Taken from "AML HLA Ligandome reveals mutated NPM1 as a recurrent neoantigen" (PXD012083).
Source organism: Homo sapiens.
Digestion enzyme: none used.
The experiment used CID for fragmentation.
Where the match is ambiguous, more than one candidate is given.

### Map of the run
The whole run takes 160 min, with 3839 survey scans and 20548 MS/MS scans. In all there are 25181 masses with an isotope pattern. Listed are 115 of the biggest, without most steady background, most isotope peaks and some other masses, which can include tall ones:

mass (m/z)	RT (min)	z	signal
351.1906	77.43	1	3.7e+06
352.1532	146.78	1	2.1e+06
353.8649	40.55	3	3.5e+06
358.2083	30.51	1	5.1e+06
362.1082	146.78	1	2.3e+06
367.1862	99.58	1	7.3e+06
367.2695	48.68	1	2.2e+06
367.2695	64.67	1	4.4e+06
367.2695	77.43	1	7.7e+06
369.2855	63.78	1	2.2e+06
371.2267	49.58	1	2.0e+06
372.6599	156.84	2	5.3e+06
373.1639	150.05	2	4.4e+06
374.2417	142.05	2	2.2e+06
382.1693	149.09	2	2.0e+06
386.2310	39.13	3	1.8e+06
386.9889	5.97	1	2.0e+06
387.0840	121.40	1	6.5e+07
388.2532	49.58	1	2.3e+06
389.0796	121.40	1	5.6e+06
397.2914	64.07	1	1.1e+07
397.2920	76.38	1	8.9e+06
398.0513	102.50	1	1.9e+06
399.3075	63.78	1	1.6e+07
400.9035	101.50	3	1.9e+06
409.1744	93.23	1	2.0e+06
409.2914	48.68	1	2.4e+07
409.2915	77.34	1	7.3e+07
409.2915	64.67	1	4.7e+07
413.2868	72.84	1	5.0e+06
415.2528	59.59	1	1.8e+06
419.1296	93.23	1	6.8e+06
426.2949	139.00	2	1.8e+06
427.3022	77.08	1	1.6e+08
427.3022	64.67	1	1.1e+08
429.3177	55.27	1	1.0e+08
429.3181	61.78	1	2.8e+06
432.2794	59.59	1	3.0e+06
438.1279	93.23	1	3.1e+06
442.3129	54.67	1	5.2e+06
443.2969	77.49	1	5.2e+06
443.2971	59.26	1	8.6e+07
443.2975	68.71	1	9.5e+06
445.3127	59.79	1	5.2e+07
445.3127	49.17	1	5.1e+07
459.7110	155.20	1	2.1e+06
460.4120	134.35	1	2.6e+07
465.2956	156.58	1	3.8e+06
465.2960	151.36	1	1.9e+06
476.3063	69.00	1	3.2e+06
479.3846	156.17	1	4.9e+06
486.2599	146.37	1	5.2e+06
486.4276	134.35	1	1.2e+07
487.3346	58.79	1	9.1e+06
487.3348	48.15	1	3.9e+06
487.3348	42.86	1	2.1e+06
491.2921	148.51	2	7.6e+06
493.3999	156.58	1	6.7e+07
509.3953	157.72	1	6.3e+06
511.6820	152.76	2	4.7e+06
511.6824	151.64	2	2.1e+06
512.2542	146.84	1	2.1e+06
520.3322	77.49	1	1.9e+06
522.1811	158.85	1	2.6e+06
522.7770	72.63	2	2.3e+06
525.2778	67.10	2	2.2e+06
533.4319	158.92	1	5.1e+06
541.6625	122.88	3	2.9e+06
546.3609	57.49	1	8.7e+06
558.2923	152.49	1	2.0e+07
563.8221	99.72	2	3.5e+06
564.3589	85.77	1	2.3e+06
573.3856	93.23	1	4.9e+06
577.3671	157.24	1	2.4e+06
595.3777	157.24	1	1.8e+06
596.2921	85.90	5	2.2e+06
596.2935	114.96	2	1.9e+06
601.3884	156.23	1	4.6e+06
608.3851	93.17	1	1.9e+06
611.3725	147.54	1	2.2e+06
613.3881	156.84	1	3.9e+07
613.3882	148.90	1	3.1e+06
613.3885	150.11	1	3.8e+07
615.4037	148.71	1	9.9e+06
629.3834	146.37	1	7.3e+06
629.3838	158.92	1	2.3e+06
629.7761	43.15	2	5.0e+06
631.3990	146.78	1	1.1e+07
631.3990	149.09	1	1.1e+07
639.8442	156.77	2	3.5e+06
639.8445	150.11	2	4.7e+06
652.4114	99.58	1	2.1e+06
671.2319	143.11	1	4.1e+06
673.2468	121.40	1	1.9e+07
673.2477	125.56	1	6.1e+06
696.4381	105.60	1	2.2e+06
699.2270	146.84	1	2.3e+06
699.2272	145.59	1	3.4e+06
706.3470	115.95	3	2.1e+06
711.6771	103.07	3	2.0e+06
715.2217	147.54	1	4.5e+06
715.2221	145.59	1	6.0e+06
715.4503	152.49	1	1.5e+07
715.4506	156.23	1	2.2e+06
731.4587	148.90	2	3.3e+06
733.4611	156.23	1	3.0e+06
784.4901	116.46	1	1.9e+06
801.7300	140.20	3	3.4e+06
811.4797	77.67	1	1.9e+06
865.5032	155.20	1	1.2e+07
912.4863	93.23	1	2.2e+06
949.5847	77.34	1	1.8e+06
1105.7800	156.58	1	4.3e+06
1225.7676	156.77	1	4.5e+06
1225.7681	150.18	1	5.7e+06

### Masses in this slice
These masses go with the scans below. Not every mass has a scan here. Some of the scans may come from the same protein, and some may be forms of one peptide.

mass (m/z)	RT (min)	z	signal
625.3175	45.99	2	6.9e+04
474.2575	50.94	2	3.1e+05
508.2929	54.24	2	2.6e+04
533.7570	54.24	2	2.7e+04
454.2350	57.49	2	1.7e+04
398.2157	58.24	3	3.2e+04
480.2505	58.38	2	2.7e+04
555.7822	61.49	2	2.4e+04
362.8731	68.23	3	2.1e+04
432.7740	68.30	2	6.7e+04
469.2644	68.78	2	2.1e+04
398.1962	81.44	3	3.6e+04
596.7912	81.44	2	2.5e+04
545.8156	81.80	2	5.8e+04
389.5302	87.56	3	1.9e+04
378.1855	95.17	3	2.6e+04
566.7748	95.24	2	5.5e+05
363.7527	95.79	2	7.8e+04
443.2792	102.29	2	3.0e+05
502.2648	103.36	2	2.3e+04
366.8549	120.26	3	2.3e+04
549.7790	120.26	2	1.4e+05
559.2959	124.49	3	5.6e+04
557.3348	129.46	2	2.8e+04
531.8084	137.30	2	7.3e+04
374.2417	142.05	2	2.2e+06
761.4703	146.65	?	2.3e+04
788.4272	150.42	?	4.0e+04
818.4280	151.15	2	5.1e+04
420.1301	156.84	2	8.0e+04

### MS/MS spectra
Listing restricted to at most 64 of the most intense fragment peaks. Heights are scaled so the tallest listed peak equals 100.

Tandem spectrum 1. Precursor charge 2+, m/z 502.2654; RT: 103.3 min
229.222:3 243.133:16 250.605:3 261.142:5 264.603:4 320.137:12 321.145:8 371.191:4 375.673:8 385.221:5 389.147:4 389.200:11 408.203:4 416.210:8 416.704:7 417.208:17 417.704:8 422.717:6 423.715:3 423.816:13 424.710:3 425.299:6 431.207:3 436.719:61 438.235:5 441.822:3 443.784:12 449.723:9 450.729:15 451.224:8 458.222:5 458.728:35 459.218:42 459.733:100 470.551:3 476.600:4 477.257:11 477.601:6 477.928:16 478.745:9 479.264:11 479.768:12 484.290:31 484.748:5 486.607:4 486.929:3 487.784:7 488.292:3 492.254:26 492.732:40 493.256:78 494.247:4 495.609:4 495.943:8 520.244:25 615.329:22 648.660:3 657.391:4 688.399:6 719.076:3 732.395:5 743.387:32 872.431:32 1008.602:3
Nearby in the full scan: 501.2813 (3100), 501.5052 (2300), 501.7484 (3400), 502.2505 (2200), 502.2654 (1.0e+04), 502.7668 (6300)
Ions assigned:
261.142: y2+
389.200: y3+
520.244: y4+
732.395: y6+
385.221: b3+
484.290: b4+
615.329: b5+
743.387: b6+
872.431: b7+
436.719: b7++
243.133: y2-H2O+
371.191: y3-H2O+
493.256: parent-H2O++
389.147: int. MQE
Peptide call: DRIVMQEL 0.99

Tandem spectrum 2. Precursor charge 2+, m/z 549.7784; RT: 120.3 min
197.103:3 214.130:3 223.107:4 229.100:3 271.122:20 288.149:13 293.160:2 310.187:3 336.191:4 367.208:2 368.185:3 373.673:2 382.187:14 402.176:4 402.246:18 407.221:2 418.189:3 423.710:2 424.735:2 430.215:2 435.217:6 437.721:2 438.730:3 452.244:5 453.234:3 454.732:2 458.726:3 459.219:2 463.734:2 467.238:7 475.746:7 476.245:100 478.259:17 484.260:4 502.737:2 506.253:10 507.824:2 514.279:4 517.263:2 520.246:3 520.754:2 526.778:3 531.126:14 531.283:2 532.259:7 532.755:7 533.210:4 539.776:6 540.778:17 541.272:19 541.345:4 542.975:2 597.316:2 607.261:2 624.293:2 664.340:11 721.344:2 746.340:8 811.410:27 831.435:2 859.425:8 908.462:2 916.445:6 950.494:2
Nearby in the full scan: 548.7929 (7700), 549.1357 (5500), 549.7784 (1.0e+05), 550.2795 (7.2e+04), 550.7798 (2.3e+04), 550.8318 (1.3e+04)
Ions assigned:
223.107: y2+
336.191: y3+
664.340: y6+
811.410: y7+
484.260: y8++
288.149: b2+
435.217: b3+
607.261: b5+
382.187: b6++
438.730: b7++
467.238: b8++
475.746: y8-NH3++
271.122: b2-NH3+
418.189: b3-NH3+
746.340: b6-NH3+
373.673: b6-NH3++
859.425: b7-NH3+
430.215: b7-NH3++
916.445: b8-NH3+
458.726: b8-NH3++
407.221: a3+
540.778: parent-H2O++
214.130: int. GR
Peptide call: MRFDGRLGF 0.99

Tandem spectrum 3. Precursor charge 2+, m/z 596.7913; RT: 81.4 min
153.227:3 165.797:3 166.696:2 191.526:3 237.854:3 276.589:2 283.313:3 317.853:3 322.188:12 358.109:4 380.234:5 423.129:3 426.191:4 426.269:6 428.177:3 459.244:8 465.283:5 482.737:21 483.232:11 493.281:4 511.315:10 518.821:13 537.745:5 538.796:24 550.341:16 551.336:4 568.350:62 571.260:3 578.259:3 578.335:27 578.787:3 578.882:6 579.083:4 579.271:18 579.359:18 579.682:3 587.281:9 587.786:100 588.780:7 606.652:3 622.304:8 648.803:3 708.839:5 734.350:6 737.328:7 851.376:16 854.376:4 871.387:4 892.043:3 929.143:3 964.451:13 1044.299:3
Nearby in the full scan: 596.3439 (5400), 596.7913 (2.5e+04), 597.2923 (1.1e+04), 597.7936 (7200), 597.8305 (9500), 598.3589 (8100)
Ions assigned:
322.188: y2+
459.244: y3+
622.304: y4+
737.328: y5+
851.376: y6+
426.191: y6++
964.451: y7+
482.737: y7++
571.260: b5+
734.350: b6+
871.387: b7+
854.376: b7-NH3+
587.786: parent-H2O++
Peptide call: EVINDYHFR 0.99

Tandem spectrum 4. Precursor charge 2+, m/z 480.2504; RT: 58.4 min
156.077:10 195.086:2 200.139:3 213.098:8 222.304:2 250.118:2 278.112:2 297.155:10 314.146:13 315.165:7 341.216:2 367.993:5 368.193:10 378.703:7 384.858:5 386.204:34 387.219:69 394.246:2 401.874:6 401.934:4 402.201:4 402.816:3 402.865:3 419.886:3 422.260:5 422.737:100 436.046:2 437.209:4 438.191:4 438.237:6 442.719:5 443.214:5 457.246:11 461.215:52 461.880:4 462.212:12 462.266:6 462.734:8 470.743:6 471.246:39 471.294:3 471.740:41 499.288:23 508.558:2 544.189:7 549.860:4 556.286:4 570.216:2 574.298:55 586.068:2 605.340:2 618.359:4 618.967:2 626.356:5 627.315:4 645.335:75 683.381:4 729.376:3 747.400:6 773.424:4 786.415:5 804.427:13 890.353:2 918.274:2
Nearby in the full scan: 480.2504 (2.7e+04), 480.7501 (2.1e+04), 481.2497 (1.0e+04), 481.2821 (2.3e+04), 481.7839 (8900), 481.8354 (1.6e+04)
Ions assigned:
156.077: y1+
213.098: y2+
314.146: y3+
461.215: y4+
574.298: y5+
645.335: y6+
773.424: y7+
387.219: y7++
422.737: y8++
315.165: b3+
386.204: b4+
499.288: b5+
747.400: b7+
804.427: b8+
195.086: y2-H2O+
556.286: y5-H2O+
378.703: y7-NH3++
297.155: b3-H2O+
368.193: b4-H2O+
786.415: b8-H2O+
471.294: a5+
471.246: parent-H2O++
471.740: parent-NH3++
200.139: int. AK
Peptide call: DAKAIFTGH 0.99

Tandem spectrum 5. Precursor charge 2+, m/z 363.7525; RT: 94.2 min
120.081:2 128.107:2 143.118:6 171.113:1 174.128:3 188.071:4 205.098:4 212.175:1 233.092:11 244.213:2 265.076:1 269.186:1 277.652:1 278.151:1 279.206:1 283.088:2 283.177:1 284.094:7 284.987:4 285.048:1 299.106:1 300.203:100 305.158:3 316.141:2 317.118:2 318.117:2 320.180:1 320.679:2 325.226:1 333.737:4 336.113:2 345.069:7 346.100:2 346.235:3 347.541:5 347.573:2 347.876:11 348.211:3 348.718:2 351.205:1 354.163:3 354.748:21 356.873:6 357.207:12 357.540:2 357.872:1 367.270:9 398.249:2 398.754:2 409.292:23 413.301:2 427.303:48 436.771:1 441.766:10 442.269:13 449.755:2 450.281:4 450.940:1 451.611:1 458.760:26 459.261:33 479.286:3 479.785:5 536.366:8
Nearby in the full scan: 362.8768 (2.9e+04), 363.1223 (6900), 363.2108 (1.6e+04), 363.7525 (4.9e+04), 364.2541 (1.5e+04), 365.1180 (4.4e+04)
Ions assigned: no ion series assigned
Peptide call: none found

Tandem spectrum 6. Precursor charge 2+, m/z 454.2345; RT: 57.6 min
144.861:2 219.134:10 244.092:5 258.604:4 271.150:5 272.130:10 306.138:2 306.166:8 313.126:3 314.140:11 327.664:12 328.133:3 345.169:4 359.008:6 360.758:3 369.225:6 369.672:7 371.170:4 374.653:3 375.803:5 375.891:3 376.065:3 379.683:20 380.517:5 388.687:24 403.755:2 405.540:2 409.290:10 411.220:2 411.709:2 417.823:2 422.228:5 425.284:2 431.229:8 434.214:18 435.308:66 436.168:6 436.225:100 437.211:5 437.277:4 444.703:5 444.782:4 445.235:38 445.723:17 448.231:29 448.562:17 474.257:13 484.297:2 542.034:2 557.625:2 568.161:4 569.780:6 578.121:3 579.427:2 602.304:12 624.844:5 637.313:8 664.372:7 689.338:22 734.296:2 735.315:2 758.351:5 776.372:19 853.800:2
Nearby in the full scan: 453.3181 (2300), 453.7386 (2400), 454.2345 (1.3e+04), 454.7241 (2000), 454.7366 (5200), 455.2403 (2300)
Ions assigned:
219.134: y2+
306.166: y3+
474.257: y5+
637.313: y6+
271.150: b2+
434.214: b3+
602.304: b5+
689.338: b6+
345.169: b6++
776.372: b7+
388.687: b7++
758.351: b7-H2O+
379.683: b7-H2O++
445.235: parent-H2O++
445.723: parent-NH3++
Peptide call: NRYPASSL 0.98

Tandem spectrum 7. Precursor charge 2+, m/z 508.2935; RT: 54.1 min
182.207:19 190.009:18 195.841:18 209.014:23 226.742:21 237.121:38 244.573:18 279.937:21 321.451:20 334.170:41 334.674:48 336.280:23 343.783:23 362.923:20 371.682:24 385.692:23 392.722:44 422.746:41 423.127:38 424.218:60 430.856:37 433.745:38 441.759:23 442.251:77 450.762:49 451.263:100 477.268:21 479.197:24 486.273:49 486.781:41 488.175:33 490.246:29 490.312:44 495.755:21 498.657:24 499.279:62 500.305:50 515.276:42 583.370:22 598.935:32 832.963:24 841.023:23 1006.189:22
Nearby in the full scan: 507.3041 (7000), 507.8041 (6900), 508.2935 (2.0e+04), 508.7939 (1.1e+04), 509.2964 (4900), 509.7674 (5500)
Ions assigned: no ion series assigned
Peptide call: not identified

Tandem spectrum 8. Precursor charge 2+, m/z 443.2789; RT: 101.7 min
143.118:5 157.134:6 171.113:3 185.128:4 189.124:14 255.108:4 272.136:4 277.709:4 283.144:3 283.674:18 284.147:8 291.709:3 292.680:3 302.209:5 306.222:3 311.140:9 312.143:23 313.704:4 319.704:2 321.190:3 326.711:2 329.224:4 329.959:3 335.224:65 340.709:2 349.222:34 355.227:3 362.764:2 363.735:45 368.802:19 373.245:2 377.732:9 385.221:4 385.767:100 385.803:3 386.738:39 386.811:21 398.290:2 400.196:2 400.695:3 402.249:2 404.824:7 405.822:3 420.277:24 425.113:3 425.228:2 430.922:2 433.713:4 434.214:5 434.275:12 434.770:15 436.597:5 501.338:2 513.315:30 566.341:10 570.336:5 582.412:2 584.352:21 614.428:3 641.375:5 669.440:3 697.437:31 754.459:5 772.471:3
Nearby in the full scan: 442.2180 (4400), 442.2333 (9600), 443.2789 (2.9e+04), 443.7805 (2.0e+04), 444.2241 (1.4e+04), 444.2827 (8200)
Ions assigned:
189.124: y2+
302.209: y3+
373.245: y4+
501.338: y5+
614.428: y6+
385.767: y7++
272.136: b2+
385.221: b3+
513.315: b4+
584.352: b5+
292.680: b5++
697.437: b6+
349.222: b6++
754.459: b7+
377.732: b7++
171.113: y2-H2O+
255.108: b2-NH3+
566.341: b5-H2O+
283.674: b5-H2O++
340.709: b6-NH3++
669.440: a6+
434.275: parent-H2O++
434.770: parent-NH3++
157.134: int. AI-CO
185.128: int. AI
398.290: int. RLK
Peptide call: DRLKAIGL 0.99

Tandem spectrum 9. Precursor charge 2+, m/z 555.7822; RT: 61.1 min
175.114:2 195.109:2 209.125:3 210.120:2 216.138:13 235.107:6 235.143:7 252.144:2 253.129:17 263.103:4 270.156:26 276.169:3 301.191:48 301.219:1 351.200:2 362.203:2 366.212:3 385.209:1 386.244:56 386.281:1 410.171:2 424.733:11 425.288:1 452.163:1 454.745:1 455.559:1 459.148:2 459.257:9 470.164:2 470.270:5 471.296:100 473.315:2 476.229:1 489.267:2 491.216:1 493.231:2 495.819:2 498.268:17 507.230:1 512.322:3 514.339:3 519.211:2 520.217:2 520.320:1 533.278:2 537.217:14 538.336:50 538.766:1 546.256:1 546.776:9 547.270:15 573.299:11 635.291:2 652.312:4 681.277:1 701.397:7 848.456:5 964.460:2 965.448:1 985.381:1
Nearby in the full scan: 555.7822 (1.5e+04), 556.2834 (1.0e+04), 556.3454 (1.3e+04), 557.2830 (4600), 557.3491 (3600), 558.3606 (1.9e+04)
Ions assigned:
362.203: y3+
459.257: y4+
573.299: y5+
701.397: y6+
351.200: y6++
848.456: y7+
424.733: y7++
498.268: y8++
263.103: b2+
410.171: b3+
652.312: b5+
964.460: b8+
489.267: y8-H2O++
235.107: a2+
546.776: parent-H2O++
547.270: parent-NH3++
Peptide call: DFFKNPSQK 0.99

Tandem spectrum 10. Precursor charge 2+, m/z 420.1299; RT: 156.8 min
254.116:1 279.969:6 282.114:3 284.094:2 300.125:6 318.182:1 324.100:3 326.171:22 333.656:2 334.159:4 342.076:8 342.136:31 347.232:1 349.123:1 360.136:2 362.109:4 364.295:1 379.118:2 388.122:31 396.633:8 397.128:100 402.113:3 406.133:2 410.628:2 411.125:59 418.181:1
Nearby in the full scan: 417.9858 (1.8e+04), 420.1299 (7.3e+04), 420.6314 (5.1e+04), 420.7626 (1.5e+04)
Ions assigned: no ion series assigned
Peptide call: unknown

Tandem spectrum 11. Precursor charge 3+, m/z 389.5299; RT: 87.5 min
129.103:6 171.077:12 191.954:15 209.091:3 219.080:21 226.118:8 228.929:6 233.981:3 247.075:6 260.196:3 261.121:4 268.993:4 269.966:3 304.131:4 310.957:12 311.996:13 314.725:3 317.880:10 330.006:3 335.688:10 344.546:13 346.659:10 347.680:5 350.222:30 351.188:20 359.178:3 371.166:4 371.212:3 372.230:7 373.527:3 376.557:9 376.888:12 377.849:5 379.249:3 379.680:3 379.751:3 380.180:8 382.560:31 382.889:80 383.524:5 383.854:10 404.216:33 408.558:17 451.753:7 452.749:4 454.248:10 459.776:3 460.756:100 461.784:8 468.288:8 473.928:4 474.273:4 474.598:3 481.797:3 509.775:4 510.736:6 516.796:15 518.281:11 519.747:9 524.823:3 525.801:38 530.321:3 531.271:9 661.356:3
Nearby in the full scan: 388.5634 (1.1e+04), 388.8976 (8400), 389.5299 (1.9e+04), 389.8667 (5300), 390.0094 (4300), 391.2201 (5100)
Ions assigned:
335.688: y5++
404.216: y6++
460.756: y7++
351.188: y8+++
247.075: b2+
510.736: b8++
129.103: y1-H2O+
219.080: a2+
383.524: parent-H2O+++
383.854: parent-NH3+++
Peptide call: DMLHRFYGK 0.95

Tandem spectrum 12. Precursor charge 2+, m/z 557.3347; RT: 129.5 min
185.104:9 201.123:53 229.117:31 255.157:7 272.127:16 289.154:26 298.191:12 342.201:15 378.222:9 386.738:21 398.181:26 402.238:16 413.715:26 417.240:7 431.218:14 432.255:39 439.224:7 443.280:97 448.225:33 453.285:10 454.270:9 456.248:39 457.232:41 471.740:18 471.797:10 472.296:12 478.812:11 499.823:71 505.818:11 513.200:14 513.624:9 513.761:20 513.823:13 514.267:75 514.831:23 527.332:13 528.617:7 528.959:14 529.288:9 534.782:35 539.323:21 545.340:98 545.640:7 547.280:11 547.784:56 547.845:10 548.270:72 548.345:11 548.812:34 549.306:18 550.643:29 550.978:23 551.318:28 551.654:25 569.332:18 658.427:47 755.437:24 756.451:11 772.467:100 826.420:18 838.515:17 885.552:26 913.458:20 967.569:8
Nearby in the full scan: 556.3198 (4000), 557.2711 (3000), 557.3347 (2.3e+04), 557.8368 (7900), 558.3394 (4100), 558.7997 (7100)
Ions assigned:
432.255: y3+
545.340: y4+
658.427: y5+
772.467: y6+
386.738: y6++
885.552: y7+
443.280: y7++
499.823: y8++
229.117: b2+
342.201: b3+
456.248: b4+
569.332: b5+
838.515: b7+
967.569: b8+
527.332: y4-H2O+
755.437: y6-NH3+
378.222: y6-NH3++
439.224: b4-NH3+
551.318: b5-H2O+
201.123: a2+
Peptide call: DLLNIIREK 0.99

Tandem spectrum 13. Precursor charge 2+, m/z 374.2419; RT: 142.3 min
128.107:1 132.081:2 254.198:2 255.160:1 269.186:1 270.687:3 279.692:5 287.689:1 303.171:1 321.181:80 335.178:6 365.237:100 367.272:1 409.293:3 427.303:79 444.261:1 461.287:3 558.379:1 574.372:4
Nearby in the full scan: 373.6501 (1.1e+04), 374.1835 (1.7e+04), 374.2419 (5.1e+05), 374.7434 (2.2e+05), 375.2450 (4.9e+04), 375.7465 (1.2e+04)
Ions assigned: no ion series assigned
Peptide call: no confident match

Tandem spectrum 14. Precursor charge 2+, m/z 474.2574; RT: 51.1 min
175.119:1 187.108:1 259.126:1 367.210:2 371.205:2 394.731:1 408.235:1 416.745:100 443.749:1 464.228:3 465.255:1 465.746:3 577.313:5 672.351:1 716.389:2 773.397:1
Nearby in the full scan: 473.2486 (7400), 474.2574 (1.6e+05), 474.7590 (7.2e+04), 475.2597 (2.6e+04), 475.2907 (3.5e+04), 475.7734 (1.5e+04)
Ions assigned:
175.119: y1+
464.228: y4+
577.313: y5+
367.210: y6++
416.745: y7++
371.205: b3+
672.351: b6+
773.397: b7+
716.389: y6-NH3+
408.235: y7-NH3++
187.108: a2+
465.255: parent-H2O++
465.746: parent-NH3++
Peptide call: DVRIGMTR 0.99

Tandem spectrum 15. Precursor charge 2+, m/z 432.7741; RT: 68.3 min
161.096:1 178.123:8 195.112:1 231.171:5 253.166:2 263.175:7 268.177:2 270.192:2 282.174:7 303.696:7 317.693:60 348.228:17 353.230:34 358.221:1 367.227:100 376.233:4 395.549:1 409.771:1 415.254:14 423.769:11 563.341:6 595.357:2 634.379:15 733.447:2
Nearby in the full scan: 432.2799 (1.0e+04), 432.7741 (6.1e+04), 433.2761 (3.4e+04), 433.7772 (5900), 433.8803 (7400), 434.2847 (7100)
Ions assigned:
231.171: y2+
595.357: y6+
376.233: y7++
270.192: b2+
563.341: b5+
282.174: b5++
634.379: b6+
317.693: b6++
733.447: b7+
367.227: b7++
253.166: b2-NH3+
358.221: b7-H2O++
423.769: parent-H2O++
Peptide call: IRVGHAVL 0.99

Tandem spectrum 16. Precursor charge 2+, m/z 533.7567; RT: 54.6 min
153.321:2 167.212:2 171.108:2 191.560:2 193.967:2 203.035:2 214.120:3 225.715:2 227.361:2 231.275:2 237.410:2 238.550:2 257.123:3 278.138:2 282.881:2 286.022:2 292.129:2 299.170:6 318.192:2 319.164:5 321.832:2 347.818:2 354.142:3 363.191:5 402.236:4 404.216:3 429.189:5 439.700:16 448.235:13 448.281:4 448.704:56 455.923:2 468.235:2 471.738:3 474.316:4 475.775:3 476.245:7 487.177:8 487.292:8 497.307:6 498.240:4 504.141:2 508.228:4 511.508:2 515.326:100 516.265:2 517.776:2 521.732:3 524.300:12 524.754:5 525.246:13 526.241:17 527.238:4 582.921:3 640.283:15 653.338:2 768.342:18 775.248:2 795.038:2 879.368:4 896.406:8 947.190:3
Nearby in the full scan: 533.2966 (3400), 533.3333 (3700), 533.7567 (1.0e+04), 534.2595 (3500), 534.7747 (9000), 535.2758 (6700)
Ions assigned:
292.129: y2+
429.189: y3+
526.241: y4+
640.283: y5+
768.342: y6+
896.406: y7+
448.704: y7++
498.240: y8++
299.170: b3+
508.228: y4-H2O+
879.368: y7-NH3+
439.700: y7-H2O++
524.754: parent-H2O++
525.246: parent-NH3++
257.123: int. QQ
Peptide call: AVQQNPHSW 0.99

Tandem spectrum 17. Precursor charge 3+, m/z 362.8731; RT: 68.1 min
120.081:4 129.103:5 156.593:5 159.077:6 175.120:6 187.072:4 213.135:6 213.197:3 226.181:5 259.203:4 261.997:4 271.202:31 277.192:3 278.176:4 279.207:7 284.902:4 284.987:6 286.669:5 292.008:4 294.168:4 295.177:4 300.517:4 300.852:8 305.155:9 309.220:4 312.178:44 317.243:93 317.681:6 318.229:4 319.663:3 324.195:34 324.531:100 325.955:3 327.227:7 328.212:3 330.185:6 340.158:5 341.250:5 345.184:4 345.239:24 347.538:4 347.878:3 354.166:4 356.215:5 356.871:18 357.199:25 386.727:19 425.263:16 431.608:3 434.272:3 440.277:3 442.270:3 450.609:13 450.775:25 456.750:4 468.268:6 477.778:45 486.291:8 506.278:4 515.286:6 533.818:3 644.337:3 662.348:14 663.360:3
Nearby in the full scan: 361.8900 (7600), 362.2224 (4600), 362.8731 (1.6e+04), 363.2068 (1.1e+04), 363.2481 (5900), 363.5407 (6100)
Ions assigned:
175.120: y1+
312.178: y2+
156.593: y2++
425.263: y3+
213.135: y3++
286.669: y4++
330.185: y5++
386.727: y6++
450.775: y7++
300.852: y7+++
486.291: y8++
324.531: y8+++
187.072: b2+
515.286: b5+
662.348: b6+
456.750: b8++
294.168: y2-H2O+
477.778: y8-NH3++
644.337: b6-H2O+
159.077: a2+
356.871: parent-H2O+++
357.199: parent-NH3+++
120.081: imm. F
Peptide call: DAKLSFIHR 0.99

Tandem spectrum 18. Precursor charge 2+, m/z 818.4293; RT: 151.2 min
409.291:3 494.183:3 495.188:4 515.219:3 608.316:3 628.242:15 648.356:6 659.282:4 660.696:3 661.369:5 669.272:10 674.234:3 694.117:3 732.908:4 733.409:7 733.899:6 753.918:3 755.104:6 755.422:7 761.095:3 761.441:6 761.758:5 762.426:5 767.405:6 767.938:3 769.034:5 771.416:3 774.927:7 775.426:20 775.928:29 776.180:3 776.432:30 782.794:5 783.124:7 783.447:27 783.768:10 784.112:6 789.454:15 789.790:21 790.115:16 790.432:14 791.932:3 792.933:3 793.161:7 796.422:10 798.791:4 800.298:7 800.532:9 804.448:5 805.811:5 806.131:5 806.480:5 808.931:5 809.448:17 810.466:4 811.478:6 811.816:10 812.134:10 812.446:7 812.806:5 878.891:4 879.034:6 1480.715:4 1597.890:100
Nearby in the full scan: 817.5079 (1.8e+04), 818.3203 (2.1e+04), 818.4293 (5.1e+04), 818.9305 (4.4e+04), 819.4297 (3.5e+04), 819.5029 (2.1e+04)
Ions assigned: no ion series assigned
Peptide call: unassigned

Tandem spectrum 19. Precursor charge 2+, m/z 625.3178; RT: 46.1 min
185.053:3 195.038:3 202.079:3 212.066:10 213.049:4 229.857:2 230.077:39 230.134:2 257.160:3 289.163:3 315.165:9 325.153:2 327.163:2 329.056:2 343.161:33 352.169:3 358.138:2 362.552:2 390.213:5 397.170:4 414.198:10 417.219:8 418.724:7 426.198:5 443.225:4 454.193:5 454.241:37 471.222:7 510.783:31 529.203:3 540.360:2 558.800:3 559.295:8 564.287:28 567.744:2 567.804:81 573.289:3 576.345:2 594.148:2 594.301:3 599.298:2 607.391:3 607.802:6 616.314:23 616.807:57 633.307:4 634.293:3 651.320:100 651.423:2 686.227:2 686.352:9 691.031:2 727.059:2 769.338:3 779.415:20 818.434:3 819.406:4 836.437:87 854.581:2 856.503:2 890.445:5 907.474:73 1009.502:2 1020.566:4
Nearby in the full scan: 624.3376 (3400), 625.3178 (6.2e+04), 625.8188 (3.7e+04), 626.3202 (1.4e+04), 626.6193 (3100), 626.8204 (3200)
Ions assigned:
289.163: y2+
417.219: y3+
564.287: y4+
651.320: y5+
779.415: y6+
390.213: y6++
836.437: y7+
418.724: y7++
907.474: y8+
454.241: y8++
1020.566: y9+
510.783: y9++
567.804: y10++
230.077: b2+
343.161: b3+
414.198: b4+
471.222: b5+
686.352: b7+
633.307: y5-H2O+
634.293: y5-NH3+
818.434: y7-H2O+
819.406: y7-NH3+
890.445: y8-NH3+
558.800: y10-H2O++
559.295: y10-NH3++
212.066: b2-H2O+
213.049: b2-NH3+
325.153: b3-H2O+
397.170: b4-NH3+
454.193: b5-NH3+
315.165: a3+
443.225: a5+
616.314: parent-H2O++
616.807: parent-NH3++
257.160: int. AGK
Peptide call: DNIAGKSFQNR 0.99

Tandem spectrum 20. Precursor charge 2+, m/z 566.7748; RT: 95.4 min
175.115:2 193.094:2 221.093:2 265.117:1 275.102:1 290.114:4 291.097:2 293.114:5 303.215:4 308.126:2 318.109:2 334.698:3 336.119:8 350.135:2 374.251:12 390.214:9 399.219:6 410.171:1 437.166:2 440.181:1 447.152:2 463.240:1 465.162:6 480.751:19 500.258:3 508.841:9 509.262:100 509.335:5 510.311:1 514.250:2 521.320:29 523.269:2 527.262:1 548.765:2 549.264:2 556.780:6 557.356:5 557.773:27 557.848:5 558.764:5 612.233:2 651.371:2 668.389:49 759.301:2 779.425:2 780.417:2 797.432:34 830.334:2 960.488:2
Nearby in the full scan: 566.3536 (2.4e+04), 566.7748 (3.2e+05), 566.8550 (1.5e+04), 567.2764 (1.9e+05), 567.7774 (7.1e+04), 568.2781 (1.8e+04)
Ions assigned:
303.215: y2+
374.251: y3+
521.320: y4+
668.389: y5+
334.698: y5++
797.432: y6+
399.219: y6++
960.488: y7+
480.751: y7++
509.262: y8++
336.119: b3+
465.162: b4+
612.233: b5+
759.301: b6+
830.334: b7+
779.425: y6-H2O+
390.214: y6-H2O++
500.258: y8-H2O++
318.109: b3-H2O+
447.152: b4-H2O+
308.126: a3+
437.166: a4+
557.773: parent-H2O++
221.093: int. GY
265.117: int. YE-CO
275.102: int. YE-H2O
293.114: int. YE
350.135: int. GYE
440.181: int. YEF
Peptide call: DGYEFFAKR 0.99

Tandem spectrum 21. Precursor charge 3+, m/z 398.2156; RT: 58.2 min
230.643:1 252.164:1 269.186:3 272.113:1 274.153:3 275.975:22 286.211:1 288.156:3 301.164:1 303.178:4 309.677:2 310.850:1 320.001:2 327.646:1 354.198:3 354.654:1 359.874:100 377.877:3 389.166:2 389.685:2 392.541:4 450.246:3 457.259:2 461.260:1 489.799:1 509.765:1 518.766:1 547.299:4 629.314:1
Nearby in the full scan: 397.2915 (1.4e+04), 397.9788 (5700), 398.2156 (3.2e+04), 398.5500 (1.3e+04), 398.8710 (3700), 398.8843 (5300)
Ions assigned:
303.178: y3+
450.246: y4+
547.299: y5+
274.153: y5++
310.850: y8+++
359.874: y9+++
288.156: b4++
509.765: b9++
457.259: y8-NH3++
629.314: b5-NH3+
392.541: parent-NH3+++
Peptide call: DFRRAPFAGR 0.90

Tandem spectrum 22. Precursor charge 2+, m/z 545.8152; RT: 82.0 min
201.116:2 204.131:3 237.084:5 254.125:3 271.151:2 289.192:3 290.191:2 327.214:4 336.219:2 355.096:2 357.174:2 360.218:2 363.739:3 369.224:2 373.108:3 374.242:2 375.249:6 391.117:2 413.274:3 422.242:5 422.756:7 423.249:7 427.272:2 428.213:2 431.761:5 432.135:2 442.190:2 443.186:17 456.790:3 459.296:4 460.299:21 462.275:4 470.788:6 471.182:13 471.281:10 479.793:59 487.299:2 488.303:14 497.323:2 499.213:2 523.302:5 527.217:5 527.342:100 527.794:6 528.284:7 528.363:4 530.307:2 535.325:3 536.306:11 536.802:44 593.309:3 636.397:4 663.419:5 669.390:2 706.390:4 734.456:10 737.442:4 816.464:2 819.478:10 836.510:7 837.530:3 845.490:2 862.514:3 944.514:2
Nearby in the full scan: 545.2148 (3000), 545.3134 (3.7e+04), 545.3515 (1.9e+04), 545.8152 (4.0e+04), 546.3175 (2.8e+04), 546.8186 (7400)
Ions assigned:
422.242: y3+
535.325: y4+
663.419: y5+
734.456: y6+
862.514: y7+
431.761: y7++
488.303: y8++
357.174: b3+
428.213: b4+
669.390: b6+
816.464: b7+
944.514: b8+
845.490: y7-NH3+
423.249: y7-NH3++
479.793: y8-NH3++
Peptide call: DLQAKIFQK 0.99

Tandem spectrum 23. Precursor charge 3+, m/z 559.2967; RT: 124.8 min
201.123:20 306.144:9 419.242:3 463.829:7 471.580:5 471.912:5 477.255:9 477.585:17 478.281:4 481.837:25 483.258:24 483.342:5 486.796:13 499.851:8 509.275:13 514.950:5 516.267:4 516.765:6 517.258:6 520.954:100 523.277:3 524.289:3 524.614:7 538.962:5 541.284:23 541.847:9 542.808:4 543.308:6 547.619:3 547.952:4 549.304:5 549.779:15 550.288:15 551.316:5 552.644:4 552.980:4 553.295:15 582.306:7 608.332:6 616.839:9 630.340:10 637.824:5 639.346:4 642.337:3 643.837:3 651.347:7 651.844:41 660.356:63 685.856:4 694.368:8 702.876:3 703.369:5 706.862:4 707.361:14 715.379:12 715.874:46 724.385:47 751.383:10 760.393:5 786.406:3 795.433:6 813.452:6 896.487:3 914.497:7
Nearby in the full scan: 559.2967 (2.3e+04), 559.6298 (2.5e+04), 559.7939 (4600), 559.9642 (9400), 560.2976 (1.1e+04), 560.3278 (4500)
Ions assigned:
419.242: y3+
486.796: y7++
551.316: y8++
616.839: y9++
660.356: y10++
724.385: y11++
483.258: y11+++
520.954: y12+++
685.856: b11++
751.383: b12++
478.281: y7-NH3++
542.808: y8-NH3++
608.332: y9-NH3++
651.347: y10-H2O++
651.844: y10-NH3++
715.379: y11-H2O++
715.874: y11-NH3++
201.123: a2+
553.295: parent-H2O+++
Peptide call: DLQSMEQIRRIMR 0.98

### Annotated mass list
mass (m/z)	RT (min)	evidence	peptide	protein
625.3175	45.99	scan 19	DNIAGKSFQNR	GNPTAB
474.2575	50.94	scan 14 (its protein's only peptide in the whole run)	DVRIGMTR	NCL (rests on one peptide)
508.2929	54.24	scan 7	not assigned	-
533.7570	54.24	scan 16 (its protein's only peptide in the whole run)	AVQQNPHSW	TTC33 (rests on one peptide)
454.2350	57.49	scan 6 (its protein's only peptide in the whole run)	NRYPASSL	TMEM59 (rests on one peptide)
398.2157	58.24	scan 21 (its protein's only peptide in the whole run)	DFRRAPFAGR	EXOSC6 (rests on one peptide)
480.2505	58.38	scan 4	DAKAIFTGH	RBBP7
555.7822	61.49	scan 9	DFFKNPSQK	TRIM38
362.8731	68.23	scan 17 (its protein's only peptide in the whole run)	DAKLSFIHR	LRP5 (rests on one peptide)
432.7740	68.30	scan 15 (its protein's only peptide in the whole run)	IRVGHAVL	TRAPPC4 (rests on one peptide)
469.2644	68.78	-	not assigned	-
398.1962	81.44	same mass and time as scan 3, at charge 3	EVINDYHFR	IFI16 (or a close relative)
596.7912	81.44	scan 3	EVINDYHFR	IFI16 (or a close relative)
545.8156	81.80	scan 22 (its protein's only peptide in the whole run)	DLQAKIFQK	DHX38 (rests on one peptide)
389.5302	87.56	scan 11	DMLHRFYGK	G3BP1
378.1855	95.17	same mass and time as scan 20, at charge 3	DGYEFFAKR	PPP1CA (or a close relative)
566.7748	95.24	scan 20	DGYEFFAKR	PPP1CA (or a close relative)
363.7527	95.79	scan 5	not assigned	-
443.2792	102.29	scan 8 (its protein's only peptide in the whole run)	DRLKAIGL	RPP38 (rests on one peptide)
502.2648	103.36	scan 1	DRIVMQEL	GNPTAB
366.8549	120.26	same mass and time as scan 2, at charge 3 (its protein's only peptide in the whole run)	MRFDGRLGF	NUDT16 (rests on one peptide)
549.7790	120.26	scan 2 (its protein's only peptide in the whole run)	MRFDGRLGF	NUDT16 (rests on one peptide)
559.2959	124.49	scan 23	DLQSMEQIRRIMR	PPP1CA (or a close relative)
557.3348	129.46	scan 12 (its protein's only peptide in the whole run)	DLLNIIREK	TERF2 (rests on one peptide)
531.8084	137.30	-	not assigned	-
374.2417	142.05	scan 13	not assigned	-
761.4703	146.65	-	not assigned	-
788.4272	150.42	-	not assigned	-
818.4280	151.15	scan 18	not assigned	-
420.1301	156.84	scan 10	not assigned	-

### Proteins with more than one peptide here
- Scans 1 and 19: 2 peptides of N-acetylglucosamine-1-phosphotransferase subunits alpha/beta (GNPTAB, Q3T906). These scans cover residues 58-68 and 962-969 of its 1256 residues.
- Scans 20 and 23: 2 peptides of Serine/threonine-protein phosphatase PP1-alpha catalytic subunit (PPP1CA, P62136). These scans cover residues 179-191 and 253-261 of its 330 residues. Each could also come from a close relative.